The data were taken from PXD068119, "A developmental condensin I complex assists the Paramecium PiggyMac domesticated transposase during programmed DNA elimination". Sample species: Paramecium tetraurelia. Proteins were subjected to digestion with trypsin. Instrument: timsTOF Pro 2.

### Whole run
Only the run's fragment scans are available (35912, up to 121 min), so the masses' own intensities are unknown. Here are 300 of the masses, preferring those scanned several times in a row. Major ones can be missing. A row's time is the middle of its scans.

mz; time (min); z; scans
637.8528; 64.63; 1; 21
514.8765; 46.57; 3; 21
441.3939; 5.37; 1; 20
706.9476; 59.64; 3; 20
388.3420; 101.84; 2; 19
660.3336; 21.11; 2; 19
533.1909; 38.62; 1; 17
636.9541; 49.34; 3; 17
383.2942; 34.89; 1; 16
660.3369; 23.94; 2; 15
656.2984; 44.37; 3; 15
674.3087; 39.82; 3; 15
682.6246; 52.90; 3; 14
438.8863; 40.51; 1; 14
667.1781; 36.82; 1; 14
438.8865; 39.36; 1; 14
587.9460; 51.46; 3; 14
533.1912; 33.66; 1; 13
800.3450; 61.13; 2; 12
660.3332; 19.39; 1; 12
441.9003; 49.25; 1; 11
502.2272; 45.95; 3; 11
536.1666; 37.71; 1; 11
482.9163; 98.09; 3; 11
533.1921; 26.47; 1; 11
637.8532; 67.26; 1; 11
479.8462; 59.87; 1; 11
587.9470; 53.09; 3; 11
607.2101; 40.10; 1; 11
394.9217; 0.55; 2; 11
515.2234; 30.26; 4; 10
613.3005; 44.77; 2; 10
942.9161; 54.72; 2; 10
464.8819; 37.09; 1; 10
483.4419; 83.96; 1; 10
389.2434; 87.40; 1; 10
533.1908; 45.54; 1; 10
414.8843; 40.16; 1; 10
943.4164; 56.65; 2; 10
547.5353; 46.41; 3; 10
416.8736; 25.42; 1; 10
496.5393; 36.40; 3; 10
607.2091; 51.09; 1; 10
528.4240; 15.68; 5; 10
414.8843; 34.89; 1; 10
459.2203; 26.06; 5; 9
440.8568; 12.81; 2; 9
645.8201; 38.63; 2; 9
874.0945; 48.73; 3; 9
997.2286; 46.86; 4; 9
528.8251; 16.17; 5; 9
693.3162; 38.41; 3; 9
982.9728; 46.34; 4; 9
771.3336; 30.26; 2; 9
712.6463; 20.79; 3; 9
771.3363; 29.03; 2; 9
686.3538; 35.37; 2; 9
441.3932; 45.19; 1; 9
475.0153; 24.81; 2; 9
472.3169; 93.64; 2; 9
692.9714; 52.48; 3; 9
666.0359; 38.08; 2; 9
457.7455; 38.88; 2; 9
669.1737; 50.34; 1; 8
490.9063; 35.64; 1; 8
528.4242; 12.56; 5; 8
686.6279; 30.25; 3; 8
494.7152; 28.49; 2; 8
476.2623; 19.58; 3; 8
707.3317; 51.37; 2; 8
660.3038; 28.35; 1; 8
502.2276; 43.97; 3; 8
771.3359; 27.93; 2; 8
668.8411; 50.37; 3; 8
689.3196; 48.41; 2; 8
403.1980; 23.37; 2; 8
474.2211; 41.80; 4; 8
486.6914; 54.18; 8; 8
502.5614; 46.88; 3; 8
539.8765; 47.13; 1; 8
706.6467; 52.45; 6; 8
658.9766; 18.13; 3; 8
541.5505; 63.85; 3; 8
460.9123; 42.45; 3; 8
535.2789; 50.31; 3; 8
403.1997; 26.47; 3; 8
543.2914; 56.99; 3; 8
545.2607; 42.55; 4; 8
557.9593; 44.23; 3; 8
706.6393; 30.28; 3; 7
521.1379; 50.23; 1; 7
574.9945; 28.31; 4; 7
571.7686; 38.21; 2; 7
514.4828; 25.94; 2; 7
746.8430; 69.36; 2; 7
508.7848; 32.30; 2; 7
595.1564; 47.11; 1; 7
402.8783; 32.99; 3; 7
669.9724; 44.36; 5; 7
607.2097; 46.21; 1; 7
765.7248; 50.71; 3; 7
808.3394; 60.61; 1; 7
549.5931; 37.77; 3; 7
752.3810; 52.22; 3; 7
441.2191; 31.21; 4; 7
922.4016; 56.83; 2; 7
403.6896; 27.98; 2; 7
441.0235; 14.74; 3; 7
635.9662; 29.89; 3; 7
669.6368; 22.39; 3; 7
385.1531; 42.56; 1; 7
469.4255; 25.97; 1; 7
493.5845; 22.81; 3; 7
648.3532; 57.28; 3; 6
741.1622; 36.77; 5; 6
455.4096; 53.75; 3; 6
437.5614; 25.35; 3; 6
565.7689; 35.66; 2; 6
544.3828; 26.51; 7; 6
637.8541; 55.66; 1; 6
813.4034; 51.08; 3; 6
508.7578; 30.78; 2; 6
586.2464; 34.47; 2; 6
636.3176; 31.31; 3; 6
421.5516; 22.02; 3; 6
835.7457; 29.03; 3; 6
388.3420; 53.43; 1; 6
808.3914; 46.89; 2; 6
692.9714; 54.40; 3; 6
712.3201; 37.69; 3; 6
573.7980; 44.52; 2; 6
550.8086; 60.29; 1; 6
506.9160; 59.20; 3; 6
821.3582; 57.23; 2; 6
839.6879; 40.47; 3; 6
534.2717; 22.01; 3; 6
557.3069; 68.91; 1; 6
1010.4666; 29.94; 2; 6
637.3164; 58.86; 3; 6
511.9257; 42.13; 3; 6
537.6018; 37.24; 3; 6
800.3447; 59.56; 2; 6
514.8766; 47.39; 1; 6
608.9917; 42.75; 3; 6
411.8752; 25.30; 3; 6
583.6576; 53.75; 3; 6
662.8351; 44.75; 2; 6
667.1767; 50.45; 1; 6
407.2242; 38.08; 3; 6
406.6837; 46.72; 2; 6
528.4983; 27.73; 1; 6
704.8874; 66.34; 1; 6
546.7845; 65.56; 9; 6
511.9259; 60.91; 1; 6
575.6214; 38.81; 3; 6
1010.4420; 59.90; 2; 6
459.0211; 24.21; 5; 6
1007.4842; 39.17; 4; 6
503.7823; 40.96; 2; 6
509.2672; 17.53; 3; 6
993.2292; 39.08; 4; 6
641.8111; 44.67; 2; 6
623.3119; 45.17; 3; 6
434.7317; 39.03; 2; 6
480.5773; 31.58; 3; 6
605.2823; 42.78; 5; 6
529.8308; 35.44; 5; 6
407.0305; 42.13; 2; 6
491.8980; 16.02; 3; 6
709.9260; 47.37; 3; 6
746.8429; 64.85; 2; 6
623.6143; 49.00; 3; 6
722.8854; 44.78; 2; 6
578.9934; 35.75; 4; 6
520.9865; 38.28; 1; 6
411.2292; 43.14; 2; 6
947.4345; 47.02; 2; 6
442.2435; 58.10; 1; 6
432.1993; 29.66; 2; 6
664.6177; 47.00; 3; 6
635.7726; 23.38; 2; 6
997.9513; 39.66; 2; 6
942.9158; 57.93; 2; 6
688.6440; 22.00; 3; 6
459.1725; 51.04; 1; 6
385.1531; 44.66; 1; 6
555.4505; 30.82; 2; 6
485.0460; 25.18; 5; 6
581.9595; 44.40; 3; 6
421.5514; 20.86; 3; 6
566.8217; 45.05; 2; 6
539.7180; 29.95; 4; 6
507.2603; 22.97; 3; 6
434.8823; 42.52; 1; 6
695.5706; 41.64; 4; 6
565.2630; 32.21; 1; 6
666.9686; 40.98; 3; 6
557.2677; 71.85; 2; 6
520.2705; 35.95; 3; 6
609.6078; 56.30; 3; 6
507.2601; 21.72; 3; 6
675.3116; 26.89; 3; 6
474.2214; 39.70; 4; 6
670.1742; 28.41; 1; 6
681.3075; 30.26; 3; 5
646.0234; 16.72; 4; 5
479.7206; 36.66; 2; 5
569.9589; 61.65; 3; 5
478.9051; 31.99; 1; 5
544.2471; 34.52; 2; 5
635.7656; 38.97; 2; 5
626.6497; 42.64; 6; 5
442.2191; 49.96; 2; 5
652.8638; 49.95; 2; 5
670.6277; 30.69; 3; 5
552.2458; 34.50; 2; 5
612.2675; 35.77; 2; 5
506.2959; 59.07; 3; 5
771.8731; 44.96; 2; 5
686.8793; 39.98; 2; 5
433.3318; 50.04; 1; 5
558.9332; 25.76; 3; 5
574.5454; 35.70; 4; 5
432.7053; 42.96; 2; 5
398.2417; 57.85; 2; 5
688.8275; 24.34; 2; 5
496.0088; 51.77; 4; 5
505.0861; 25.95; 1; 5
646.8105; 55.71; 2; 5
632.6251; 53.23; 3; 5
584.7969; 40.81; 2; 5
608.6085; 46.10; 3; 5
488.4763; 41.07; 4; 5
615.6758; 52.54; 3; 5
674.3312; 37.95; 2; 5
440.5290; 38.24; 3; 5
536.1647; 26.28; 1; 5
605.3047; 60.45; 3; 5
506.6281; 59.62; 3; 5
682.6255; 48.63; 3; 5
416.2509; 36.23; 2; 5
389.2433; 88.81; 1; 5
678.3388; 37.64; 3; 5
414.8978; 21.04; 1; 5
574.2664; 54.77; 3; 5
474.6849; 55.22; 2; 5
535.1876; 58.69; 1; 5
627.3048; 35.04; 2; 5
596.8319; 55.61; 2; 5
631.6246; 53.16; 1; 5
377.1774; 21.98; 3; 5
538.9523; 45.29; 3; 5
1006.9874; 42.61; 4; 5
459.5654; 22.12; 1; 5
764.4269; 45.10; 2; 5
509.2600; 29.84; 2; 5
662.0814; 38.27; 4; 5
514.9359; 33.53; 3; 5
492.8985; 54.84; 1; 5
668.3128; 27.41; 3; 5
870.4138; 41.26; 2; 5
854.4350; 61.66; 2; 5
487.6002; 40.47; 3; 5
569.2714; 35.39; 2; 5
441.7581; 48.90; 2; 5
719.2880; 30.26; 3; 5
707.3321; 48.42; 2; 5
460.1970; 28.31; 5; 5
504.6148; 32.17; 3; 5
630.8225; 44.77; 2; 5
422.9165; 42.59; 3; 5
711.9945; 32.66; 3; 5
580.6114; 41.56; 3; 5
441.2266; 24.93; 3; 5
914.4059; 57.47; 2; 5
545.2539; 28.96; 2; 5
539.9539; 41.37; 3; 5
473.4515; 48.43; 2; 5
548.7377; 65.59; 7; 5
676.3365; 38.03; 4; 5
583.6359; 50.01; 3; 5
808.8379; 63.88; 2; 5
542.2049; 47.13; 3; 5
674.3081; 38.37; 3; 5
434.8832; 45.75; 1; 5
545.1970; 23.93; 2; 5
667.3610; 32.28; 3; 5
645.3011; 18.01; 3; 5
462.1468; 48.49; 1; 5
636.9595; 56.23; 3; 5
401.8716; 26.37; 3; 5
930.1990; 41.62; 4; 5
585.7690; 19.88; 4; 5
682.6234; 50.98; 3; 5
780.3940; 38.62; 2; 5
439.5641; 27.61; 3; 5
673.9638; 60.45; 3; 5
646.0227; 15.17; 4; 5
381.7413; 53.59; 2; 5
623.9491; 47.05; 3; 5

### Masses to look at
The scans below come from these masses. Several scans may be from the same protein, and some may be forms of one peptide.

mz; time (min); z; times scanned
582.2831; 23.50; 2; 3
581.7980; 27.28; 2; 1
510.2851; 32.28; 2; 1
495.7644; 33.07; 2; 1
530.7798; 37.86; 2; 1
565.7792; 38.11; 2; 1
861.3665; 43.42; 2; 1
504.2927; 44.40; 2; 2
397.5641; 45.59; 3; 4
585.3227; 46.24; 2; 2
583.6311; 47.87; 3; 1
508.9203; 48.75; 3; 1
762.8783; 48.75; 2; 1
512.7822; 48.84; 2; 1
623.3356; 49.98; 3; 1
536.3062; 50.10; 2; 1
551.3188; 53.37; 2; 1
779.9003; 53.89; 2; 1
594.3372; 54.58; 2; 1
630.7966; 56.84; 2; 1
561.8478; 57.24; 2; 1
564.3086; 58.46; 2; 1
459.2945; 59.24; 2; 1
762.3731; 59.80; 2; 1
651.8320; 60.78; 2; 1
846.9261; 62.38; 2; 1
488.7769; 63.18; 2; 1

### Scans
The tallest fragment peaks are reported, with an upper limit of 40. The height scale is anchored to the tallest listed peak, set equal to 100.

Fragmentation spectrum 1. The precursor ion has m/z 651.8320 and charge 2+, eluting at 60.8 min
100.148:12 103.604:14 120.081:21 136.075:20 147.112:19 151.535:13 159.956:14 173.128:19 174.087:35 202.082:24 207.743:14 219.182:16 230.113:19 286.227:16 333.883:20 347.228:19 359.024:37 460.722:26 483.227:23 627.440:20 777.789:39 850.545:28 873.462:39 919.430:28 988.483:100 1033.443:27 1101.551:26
Ions assigned:
- 136.075: Imm-Y
- 147.112: y1
- 174.087: a2
- 202.082: b2
- 347.228: y3
- 873.462: y7
- 988.483: y8
Peptide matches:
1) NSLDSYIYSIK	very strong
Protein: ER-type hsp70 (Hsp70Pt09, Q3SE33)

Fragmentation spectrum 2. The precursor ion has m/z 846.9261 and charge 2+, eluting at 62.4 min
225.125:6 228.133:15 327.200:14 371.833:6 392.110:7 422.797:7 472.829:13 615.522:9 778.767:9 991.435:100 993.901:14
Ions assigned:
- 228.133: b2
- 327.200: b3
- 991.435: y9
Peptide matches:
1) INVVYIPC(cam)GDAALC(cam)K	weak
Protein: RING-type domain-containing protein (GSPATT00030820001, A0BNR4), if the peptide is right

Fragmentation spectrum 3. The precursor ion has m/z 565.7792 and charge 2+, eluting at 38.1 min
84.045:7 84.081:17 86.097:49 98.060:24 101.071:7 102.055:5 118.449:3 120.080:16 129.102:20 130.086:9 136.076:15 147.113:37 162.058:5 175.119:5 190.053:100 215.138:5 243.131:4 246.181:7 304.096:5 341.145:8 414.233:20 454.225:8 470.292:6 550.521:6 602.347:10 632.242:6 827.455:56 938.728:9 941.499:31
Ions assigned:
- 84.045: Imm-Q-NH3
- 84.081: Imm-K-NH3
- 86.097: Imm-L/I
- 101.071: Imm-Q
- 129.102: y1-H2O
- 130.086: y1-NH3
- 147.113: y1
- 162.058: a1
- 190.053: b1
- 246.181: y2
- 304.096: b2
- 341.145: int(PQD)
- 414.233: y7^2
- 470.292: y4-NH3
- 602.347: y5
- 827.455: y7
- 941.499: y8
Peptide matches:
1) (ac)-M(ox)NPQDQLVK	very strong
Protein: SWIRM domain-containing protein (GSPATT00006560001, A0C5J4)

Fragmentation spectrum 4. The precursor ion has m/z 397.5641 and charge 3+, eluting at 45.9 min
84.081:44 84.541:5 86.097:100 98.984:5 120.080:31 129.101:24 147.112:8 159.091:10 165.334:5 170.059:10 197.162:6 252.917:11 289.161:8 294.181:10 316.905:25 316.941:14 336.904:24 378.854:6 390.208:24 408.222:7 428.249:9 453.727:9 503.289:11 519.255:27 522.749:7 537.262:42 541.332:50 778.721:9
Ions assigned:
- 84.081: Imm-K-NH3
- 86.097: Imm-L/I
- 120.080: Imm-F
- 129.101: y1-H2O
- 147.112: y1
- 294.181: y2
- 408.222: y3
- 428.249: b4
- 519.255: y4-H2O
- 537.262: y4
- 541.332: b5
Peptide matches:
1) KLEGLIENFK	very strong
Protein: Uncharacterized protein (GSPATT00001269001, A0CWA0)

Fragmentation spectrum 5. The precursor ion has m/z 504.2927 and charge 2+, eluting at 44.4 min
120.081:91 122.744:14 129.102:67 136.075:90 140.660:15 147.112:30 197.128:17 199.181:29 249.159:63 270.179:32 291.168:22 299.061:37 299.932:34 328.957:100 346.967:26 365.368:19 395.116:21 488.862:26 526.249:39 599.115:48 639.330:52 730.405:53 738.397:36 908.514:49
Ions assigned:
- 129.102: a2
- 136.075: Imm-Y
- 147.112: y1
- 270.179: b3
- 526.249: y4
- 639.330: y5
- 738.397: y6
- 908.514: y8
Peptide matches:
1) VGLVIYESK	very strong
Protein: SAM-dependent MTase RsmB/NOP-type domain-containing protein (GSPATT00010757001, A0CUX2)

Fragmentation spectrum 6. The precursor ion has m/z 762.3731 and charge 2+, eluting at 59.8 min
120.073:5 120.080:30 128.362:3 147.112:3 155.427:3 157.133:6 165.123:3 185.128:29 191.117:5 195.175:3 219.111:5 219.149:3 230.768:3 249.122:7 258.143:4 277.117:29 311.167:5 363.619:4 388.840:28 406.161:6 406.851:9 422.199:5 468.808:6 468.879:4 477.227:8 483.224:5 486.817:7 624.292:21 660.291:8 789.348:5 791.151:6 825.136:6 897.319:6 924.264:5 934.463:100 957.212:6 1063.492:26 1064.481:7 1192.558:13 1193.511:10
Ions assigned:
- 120.080: Imm-F
- 147.112: y1
- 157.133: a2
- 185.128: b2
- 191.117: int(AF-CO)
- 219.111: int(AF)
- 249.122: int(FE-CO)
- 258.143: y2-NH3
- 277.117: int(FE)
- 311.167: int(PNV)
- 406.161: int(FEE)
- 477.227: y4
- 624.292: y5
- 660.291: int(PNVFSD)
- 934.463: y8
- 1063.492: y9
- 1192.558: y10
Peptide matches:
1) IAFEEPNVFSDQK	very strong
Protein: SWIRM domain-containing protein (GSPATT00006560001, A0C5J4)

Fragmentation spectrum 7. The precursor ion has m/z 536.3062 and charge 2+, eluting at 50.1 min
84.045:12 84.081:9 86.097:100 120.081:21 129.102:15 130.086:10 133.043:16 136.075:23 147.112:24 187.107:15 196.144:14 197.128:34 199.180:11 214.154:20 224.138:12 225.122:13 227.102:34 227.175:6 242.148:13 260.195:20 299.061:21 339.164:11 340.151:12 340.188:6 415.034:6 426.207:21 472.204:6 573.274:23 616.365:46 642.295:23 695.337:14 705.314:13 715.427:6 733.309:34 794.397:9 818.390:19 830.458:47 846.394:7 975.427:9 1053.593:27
Ions assigned:
- 84.045: Imm-E-H2O
- 84.081: Imm-K-NH3
- 86.097: Imm-L/I
- 129.102: y1-H2O
- 130.086: y1-NH3
- 147.112: y1
- 214.154: a2
- 224.138: b2-H2O
- 225.122: b2-NH3
- 242.148: b2
- 260.195: y2
- 339.164: b3-H2O
- 340.151: b3-NH3
- 472.204: int(DVEQ)
- 616.365: y5
- 695.337: b6-H2O
- 715.427: y6
- 794.397: b7-H2O
- 830.458: y7
Peptide matches:
1) QIDVEQVLK	very strong
Protein: Uncharacterized protein (GSPATT00033880001, A0C0T7)

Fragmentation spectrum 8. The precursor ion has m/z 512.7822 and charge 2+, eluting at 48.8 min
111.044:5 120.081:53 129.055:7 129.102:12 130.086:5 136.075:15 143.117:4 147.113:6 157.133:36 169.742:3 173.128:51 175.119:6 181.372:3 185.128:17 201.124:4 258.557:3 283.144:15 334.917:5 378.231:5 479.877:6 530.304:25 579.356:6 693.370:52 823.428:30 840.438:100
Ions assigned:
- 120.081: Imm-F
- 136.075: Imm-Y
- 157.133: a2
- 175.119: y1
- 185.128: b2
- 530.304: y4
- 693.370: y5
- 840.438: y6
Peptide matches:
1) ALFYNLQR	moderate
Protein: SAM-dependent MTase RsmB/NOP-type domain-containing protein (GSPATT00010757001, A0CUX2), if the peptide is right

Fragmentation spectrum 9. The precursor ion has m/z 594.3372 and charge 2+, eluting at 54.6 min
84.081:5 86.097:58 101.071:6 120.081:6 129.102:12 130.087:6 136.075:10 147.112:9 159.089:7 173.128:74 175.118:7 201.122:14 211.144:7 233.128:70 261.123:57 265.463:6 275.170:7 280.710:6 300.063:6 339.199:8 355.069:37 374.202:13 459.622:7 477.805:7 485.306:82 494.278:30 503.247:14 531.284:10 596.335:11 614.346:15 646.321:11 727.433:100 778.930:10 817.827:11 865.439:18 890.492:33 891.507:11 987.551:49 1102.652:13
Ions assigned:
- 84.081: Imm-K-NH3
- 86.097: Imm-L/I
- 101.071: Imm-Q
- 129.102: y1-H2O
- 130.087: y1-NH3
- 136.075: Imm-Y
- 147.112: y1
- 173.128: a2
- 201.122: b2
- 211.144: int(LP)
- 233.128: int(PY-CO)
- 261.123: int(PY)
- 275.170: y2
- 339.199: int(PLQ)
- 485.306: y4
- 494.278: y8^2
- 503.247: int(PYIE)
- 596.335: y5-H2O
- 614.346: y5
- 727.433: y6
- 890.492: y7
- 987.551: y8
Peptide matches:
1) SLPYIEPLQK	very strong
Protein: Uncharacterized protein (GSPATT00033880001, A0C0T7)

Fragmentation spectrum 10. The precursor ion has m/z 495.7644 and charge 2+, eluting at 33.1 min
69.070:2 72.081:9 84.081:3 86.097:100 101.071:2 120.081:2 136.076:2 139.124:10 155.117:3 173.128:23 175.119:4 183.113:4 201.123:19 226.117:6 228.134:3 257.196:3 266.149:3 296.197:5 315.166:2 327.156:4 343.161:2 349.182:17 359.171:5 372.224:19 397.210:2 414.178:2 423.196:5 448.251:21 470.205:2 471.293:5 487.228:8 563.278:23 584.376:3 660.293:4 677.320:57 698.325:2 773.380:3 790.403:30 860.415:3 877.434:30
Ions assigned:
- 72.081: Imm-V
- 86.097: Imm-L/I
- 173.128: a2
- 175.119: y1
- 183.113: b2-H2O
- 201.123: b2
- 228.134: int(IN)
- 296.197: b3-H2O
- 315.166: int(SIN)
- 343.161: int(IND)
- 349.182: y3
- 448.251: y4
- 563.278: y5
- 660.293: y6-NH3
- 677.320: y6
- 773.380: y7-NH3
- 790.403: y7
- 860.415: y8-NH3
- 877.434: y8
Peptide matches:
1) LSINDVSSR	very strong
Protein: SWIRM domain-containing protein (GSPATT00006560001, A0C5J4)

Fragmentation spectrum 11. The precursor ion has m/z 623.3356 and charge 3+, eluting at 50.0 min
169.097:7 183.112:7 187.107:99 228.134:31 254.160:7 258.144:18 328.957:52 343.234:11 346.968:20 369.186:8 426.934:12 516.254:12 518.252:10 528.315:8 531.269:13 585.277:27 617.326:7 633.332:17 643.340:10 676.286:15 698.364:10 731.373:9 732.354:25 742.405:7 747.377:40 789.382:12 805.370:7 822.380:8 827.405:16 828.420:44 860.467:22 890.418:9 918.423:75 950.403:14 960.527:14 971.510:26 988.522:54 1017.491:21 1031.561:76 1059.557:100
Ions assigned: -
Peptide matches: not identified

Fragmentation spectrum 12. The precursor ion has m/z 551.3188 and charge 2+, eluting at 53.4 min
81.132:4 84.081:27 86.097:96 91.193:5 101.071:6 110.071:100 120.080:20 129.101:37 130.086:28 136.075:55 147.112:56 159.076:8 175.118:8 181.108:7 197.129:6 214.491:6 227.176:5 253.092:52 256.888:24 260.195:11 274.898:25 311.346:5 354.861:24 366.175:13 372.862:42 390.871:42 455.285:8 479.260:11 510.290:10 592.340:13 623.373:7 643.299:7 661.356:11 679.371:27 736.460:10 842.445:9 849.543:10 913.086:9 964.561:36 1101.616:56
Ions assigned:
- 84.081: Imm-K-NH3
- 86.097: Imm-L/I
- 110.071: Imm-H
- 129.101: y1-H2O
- 130.086: y1-NH3
- 136.075: Imm-Y
- 147.112: y1
- 227.176: int(IL)
- 253.092: b2
- 260.195: y2
- 366.175: b3
- 455.285: int(DILL)
- 479.260: b4
- 510.290: y4
- 592.340: b5
- 623.373: y5
- 661.356: b6-H2O
- 679.371: b6
- 736.460: y6
- 842.445: b7
- 849.543: y7
- 964.561: y8
Peptide matches:
1) HDILLSYLK	very strong
Protein: Uncharacterized protein (GSPATT00033997001, A0C154)

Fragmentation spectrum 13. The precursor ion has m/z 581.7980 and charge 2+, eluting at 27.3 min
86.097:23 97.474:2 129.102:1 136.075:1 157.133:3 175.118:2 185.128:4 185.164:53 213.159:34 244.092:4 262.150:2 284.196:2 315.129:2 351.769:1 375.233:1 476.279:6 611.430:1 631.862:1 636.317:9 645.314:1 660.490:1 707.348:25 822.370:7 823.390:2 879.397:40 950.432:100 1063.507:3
Ions assigned:
- 86.097: Imm-L/I
- 157.133: int(LA-CO)
- 175.118: y1
- 185.128: int(LA)
- 185.164: a2
- 213.159: b2
- 244.092: int(AGD)
- 262.150: y2
- 284.196: b3
- 315.129: int(AGDA)
- 375.233: y3
- 476.279: y4
- 636.317: y5
- 707.348: y6
- 822.370: y7
- 879.397: y8
- 950.432: y9
- 1063.507: y10
Peptide matches:
1) VLAGDAC(cam)TISR	very strong
Protein: SWIRM domain-containing protein (GSPATT00006560001, A0C5J4)

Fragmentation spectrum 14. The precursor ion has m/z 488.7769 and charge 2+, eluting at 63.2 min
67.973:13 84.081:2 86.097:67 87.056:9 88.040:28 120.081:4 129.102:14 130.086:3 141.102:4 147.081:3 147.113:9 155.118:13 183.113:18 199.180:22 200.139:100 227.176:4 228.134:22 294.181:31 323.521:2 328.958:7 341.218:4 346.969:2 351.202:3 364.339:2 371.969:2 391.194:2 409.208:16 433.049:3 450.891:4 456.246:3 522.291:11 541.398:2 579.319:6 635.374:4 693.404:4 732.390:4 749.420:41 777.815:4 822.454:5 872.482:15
Ions assigned:
- 84.081: Imm-K-NH3
- 86.097: Imm-L/I
- 87.056: a1
- 88.040: Imm-D
- 120.081: Imm-F
- 129.102: y1-H2O
- 130.086: y1-NH3
- 147.113: y1
- 199.180: int(LL-CO)
- 200.139: a2
- 227.176: int(LL)
- 228.134: b2
- 294.181: y2
- 341.218: int(INL)
- 391.194: y3-H2O
- 409.208: y3
- 456.246: int(NLLD)
- 522.291: y4
- 635.374: y5
- 732.390: y6-NH3
- 749.420: y6
Peptide matches:
1) NINLLDFK	very strong
Protein: RING-type domain-containing protein (GSPATT00030820001, A0BNR4)

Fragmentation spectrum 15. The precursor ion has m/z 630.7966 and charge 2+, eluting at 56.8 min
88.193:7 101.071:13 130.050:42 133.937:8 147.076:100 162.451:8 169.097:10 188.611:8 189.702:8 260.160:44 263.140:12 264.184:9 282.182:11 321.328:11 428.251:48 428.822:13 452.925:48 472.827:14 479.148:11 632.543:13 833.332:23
Ions assigned:
- 101.071: Imm-Q
- 130.050: y1-NH3
- 147.076: y1
- 169.097: int(PA)
- 260.160: y2
- 282.182: int(PAL)
- 428.251: y4
- 833.332: b7
Peptide matches:
1) AQNQDEFPALQ	strong
Protein: Uncharacterized protein (GSPATT00033880001, A0C0T7)

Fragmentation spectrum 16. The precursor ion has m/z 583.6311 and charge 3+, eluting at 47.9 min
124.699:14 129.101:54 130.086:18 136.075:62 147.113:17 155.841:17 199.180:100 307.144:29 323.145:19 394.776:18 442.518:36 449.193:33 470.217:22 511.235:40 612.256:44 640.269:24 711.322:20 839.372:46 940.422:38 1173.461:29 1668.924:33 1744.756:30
Ions assigned:
- 129.101: y1-H2O
- 130.086: y1-NH3
- 147.113: y1
- 199.180: a2
- 307.144: y2
- 323.145: int(ANH)
- 470.217: int(ANHF)
- 511.235: y4
- 839.372: y7
- 940.422: y8
Peptide matches:
1) LIANHFITAQEGFC(cam)K	strong
Protein: Rab_C103 protein (rab_C103, Q3SDH6)

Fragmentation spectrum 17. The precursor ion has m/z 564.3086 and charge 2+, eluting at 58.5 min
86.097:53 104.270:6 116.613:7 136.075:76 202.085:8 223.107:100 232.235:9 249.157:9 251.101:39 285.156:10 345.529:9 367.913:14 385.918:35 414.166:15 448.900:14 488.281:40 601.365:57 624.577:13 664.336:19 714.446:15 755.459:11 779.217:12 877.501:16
Ions assigned:
- 86.097: Imm-L/I
- 136.075: Imm-Y
- 223.107: a2
- 251.101: b2
- 285.156: int(LGN)
- 414.166: b3
- 488.281: y5
- 601.365: y6
- 714.446: y7
- 877.501: y8
Peptide matches:
1) SYYILGNLGK	strong
Protein: Replication factor C subunit 1 (GSPATT00005233001, A0BPL7)

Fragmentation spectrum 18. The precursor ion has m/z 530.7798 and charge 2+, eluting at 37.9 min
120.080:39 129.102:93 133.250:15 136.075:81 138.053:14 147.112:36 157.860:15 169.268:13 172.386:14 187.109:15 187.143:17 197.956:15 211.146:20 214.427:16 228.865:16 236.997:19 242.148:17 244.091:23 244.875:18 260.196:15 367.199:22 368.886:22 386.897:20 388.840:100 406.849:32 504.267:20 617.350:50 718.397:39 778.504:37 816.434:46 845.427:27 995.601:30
Ions assigned:
- 129.102: y1-H2O
- 147.112: y1
- 244.091: b2
- 260.196: y2
- 504.267: y4
- 617.350: y5
- 718.397: y6
Peptide matches:
1) ENVTLEDIK	strong
Protein: Uncharacterized protein (GSPATT00029226001, A0BI23)

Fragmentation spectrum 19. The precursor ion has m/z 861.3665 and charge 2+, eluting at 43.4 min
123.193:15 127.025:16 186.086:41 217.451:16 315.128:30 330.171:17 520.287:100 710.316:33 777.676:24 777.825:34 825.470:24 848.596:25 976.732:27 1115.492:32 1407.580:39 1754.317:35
Ions assigned:
- 186.086: b2
- 315.128: b3
- 520.287: y4
- 1115.492: y9
Peptide matches:
1) NAEYEYETSDPTFR	strong
Protein: Cation-transporting P-type ATPase N-terminal domain-containing protein (GSPATT00006140001, A0C0H0)

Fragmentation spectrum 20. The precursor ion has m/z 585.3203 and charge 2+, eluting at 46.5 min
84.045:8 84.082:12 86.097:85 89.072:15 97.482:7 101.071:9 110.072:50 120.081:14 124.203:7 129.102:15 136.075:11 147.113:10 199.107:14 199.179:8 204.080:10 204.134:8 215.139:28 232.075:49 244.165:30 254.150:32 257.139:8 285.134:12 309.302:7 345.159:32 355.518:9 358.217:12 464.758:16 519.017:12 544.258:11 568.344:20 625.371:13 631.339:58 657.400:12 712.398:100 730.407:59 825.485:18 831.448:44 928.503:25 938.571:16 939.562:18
Ions assigned:
- 84.082: Imm-K-NH3
- 86.097: Imm-L/I
- 129.102: y1-H2O
- 147.113: y1
- 204.080: a2
- 204.134: y2
- 232.075: b2
- 345.159: b3
- 568.344: y6
- 625.371: y7
- 712.398: y8
- 825.485: y9
- 938.571: y10
Peptide matches:
1) AC(cam)IISGPPGIGK	very strong
Protein: Replication factor C subunit 1 (GSPATT00027123001, A0EHK8)

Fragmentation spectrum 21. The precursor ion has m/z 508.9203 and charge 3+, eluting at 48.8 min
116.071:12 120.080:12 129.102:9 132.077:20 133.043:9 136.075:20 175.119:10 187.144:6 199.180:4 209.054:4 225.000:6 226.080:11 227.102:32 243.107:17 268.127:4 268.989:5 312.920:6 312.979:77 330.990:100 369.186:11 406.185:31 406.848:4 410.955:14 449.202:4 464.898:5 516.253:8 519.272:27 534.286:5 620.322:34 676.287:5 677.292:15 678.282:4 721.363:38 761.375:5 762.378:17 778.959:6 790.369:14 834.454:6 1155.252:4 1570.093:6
Ions assigned:
- 133.043: Imm-C(cam)
- 136.075: Imm-Y
- 175.119: y1
- 226.080: b2-NH3
- 243.107: b2
- 406.185: y3
- 449.202: int(PSTY)
- 519.272: y4
- 620.322: y5
- 721.363: y6
- 834.454: y7
Peptide matches:
1) NQPSTYLTTIAC(cam)R	very strong
Protein: SWIRM domain-containing protein (GSPATT00006560001, A0C5J4)

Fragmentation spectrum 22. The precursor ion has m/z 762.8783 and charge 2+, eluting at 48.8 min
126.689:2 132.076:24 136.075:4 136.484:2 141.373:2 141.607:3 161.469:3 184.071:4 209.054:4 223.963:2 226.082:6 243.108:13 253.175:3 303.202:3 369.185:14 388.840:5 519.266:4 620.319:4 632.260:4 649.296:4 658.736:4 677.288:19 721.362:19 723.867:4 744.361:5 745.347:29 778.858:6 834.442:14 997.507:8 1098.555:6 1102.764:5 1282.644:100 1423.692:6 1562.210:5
Same neutral mass as scan 21, at another charge and at about the same time. The peaks in common include that scan's b2, y4, y5, y6 and y7.
Ions assigned:
- 136.075: Imm-Y
- 226.082: b2-NH3
- 243.108: b2
- 519.266: y4
- 620.319: y5
- 721.362: y6
- 834.442: y7
- 997.507: y8
- 1098.555: y9
- 1282.644: y11
Peptide matches:
1) NQPSTYLTTIAC(cam)R	very strong
Protein: SWIRM domain-containing protein (GSPATT00006560001, A0C5J4)

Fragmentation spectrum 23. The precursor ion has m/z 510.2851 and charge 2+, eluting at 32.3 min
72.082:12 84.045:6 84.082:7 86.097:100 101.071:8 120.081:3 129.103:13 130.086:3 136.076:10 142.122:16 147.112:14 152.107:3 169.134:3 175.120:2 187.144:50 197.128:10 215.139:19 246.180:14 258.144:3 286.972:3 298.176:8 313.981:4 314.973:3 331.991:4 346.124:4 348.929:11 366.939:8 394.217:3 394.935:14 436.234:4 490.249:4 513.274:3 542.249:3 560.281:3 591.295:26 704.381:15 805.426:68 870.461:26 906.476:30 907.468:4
Ions assigned:
- 72.082: Imm-V
- 84.045: Imm-E-H2O
- 84.082: Imm-K-NH3
- 86.097: Imm-L/I
- 129.103: y1-H2O
- 130.086: y1-NH3
- 147.112: y1
- 187.144: a2
- 197.128: b2-H2O
- 215.139: b2
- 246.180: y2
- 298.176: b3-H2O
- 346.124: int(TDE)
- 394.217: y7-H2O^2
- 490.249: y4
- 591.295: y5
- 704.381: y6
- 805.426: y7
- 906.476: y8
Peptide matches:
1) ITTLTDEVK	very strong
Protein: Uncharacterized protein (GSPATT00001269001, A0CWA0)

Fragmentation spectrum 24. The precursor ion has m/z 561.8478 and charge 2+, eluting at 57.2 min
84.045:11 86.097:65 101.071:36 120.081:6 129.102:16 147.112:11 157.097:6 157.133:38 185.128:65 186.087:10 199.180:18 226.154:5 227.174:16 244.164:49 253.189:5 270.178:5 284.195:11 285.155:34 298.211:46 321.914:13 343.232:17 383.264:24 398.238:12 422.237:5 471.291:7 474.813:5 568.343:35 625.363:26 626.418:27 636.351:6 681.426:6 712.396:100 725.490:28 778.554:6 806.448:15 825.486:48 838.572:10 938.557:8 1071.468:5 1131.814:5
Ions assigned:
- 86.097: Imm-L/I
- 129.102: y1-H2O
- 147.112: y1
- 157.133: a2
- 185.128: b2
- 199.180: int(LL-CO)
- 227.174: int(LL)
- 298.211: b3
- 422.237: int(PPGIG)
- 471.291: y5
- 568.343: y6
- 625.363: y7
- 712.396: y8
- 825.486: y9
- 938.557: y10
Peptide matches:
1) ALLLSGPPGIGK	very strong
Protein: Replication factor C subunit 1 (GSPATT00005233001, A0BPL7)

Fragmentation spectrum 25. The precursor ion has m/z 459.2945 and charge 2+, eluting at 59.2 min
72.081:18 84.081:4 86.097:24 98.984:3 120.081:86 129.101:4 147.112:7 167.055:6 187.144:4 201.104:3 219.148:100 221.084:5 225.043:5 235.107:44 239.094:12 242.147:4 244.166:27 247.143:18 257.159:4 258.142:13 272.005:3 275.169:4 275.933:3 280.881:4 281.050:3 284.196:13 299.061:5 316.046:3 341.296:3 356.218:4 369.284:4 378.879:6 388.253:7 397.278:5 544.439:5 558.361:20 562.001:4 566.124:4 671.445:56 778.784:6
Ions assigned:
- 72.081: Imm-V
- 84.081: Imm-K-NH3
- 86.097: Imm-L/I
- 120.081: Imm-F
- 129.101: y1-H2O
- 147.112: y1
- 219.148: a2
- 242.147: int(IQ)
- 247.143: b2
- 257.159: y2-H2O
- 258.142: y2-NH3
- 275.169: y2
- 284.196: int(LGL)
- 388.253: y3
- 397.278: int(LGLI)
- 558.361: y5
- 671.445: y6
Peptide matches:
1) FVLGLIQK	strong
Protein: Condensin complex subunit 2 (GSPATT00010476001, A0CU10)

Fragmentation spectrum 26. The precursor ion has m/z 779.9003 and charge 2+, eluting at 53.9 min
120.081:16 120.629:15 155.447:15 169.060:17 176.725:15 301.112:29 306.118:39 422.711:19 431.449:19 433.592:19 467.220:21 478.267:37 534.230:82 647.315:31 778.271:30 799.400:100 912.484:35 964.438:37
Ions assigned:
- 169.060: b2
- 306.118: b3
- 534.230: b5
- 647.315: b6
- 799.400: y7
- 912.484: y8
Peptide matches:
1) (pyro)-QGHVEIIPNELGNR	strong
Protein: ER-type hsp70 (Hsp70Pt09, Q3SE33)

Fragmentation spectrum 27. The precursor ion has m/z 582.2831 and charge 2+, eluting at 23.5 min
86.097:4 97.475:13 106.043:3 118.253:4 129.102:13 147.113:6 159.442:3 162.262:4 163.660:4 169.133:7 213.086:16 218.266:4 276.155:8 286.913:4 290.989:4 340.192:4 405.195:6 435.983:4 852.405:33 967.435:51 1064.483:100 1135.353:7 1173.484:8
Ions assigned:
- 129.102: y1-H2O
- 147.113: y1
- 169.133: a2
- 213.086: int(PD)
- 276.155: y2
- 405.195: y3
- 852.405: y7
- 967.435: y8
- 1064.483: y9
Peptide matches:
1) VPDGYQVEEK	very strong
Protein: SWIRM domain-containing protein (GSPATT00006560001, A0C5J4)

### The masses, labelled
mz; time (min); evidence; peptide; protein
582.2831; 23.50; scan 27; VPDGYQVEEK; SWIRM domain-containing protein (A0C5J4)
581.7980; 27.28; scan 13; VLAGDAC(cam)TISR; SWIRM domain-containing protein (A0C5J4)
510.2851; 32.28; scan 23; ITTLTDEVK; Uncharacterized protein (A0CWA0)
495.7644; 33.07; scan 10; LSINDVSSR; SWIRM domain-containing protein (A0C5J4)
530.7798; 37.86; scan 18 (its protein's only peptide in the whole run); ENVTLEDIK; Uncharacterized protein (A0BI23) (rests on one peptide)
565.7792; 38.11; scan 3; (ac)-M(ox)NPQDQLVK; SWIRM domain-containing protein (A0C5J4)
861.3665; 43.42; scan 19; NAEYEYETSDPTFR; Cation-transporting P-type ATPase N-terminal domain-containing protein (A0C0H0)
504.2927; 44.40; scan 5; VGLVIYESK; SAM-dependent MTase RsmB/NOP-type domain-containing protein (A0CUX2)
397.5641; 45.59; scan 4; KLEGLIENFK; Uncharacterized protein (A0CWA0)
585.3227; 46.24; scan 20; AC(cam)IISGPPGIGK; Replication factor C subunit 1 (A0EHK8)
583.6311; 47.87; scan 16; LIANHFITAQEGFC(cam)K; Rab_C103 protein (Q3SDH6)
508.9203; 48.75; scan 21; NQPSTYLTTIAC(cam)R; SWIRM domain-containing protein (A0C5J4)
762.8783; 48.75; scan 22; NQPSTYLTTIAC(cam)R; SWIRM domain-containing protein (A0C5J4)
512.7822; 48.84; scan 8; ALFYNLQR (uncertain); SAM-dependent MTase RsmB/NOP-type domain-containing protein (A0CUX2), if the peptide is right
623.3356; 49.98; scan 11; unlabelled; -
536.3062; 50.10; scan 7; QIDVEQVLK; Uncharacterized protein (A0C0T7)
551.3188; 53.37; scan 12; HDILLSYLK; Uncharacterized protein (A0C154)
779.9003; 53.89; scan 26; (pyro)-QGHVEIIPNELGNR; Hsp70Pt09
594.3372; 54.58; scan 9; SLPYIEPLQK; Uncharacterized protein (A0C0T7)
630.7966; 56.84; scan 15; AQNQDEFPALQ; Uncharacterized protein (A0C0T7)
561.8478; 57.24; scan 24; ALLLSGPPGIGK; Replication factor C subunit 1 (A0BPL7)
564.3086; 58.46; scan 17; SYYILGNLGK; Replication factor C subunit 1 (A0BPL7)
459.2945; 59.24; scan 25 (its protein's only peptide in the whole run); FVLGLIQK; Condensin complex subunit 2 (A0CU10) (rests on one peptide)
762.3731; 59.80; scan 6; IAFEEPNVFSDQK; SWIRM domain-containing protein (A0C5J4)
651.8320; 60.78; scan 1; NSLDSYIYSIK; Hsp70Pt09
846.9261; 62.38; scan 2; INVVYIPC(cam)GDAALC(cam)K (uncertain); RING-type domain-containing protein (A0BNR4), if the peptide is right
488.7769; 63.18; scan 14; NINLLDFK; RING-type domain-containing protein (A0BNR4)

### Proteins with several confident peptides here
- Scans 1 and 26: 2 peptides of ER-type hsp70 (Hsp70Pt09, Q3SE33). These scans cover residues 41-54 and 556-566 of its 649 residues.
- Scans 3, 6, 10, 13, 21, 22 and 27: 6 peptides of SWIRM domain-containing protein (GSPATT00006560001, A0C5J4). These scans cover residues 1-9, 15-24, 216-228, 230-240 and 470-491 of its 624 residues.
- Scans 4 and 23: 2 peptides of Uncharacterized protein (GSPATT00001269001, A0CWA0). These scans cover residues 131-139 and 247-256 of its 324 residues.
- Scans 7, 9 and 15: 3 peptides of Uncharacterized protein (GSPATT00033880001, A0C0T7). These scans cover residues 246-255, 445-453 and 571-581 of its 581 residues.
- Scans 17 and 24: 2 peptides of Replication factor C subunit 1 (GSPATT00005233001, A0BPL7). These scans cover residues 187-196 and 433-444 of its 929 residues.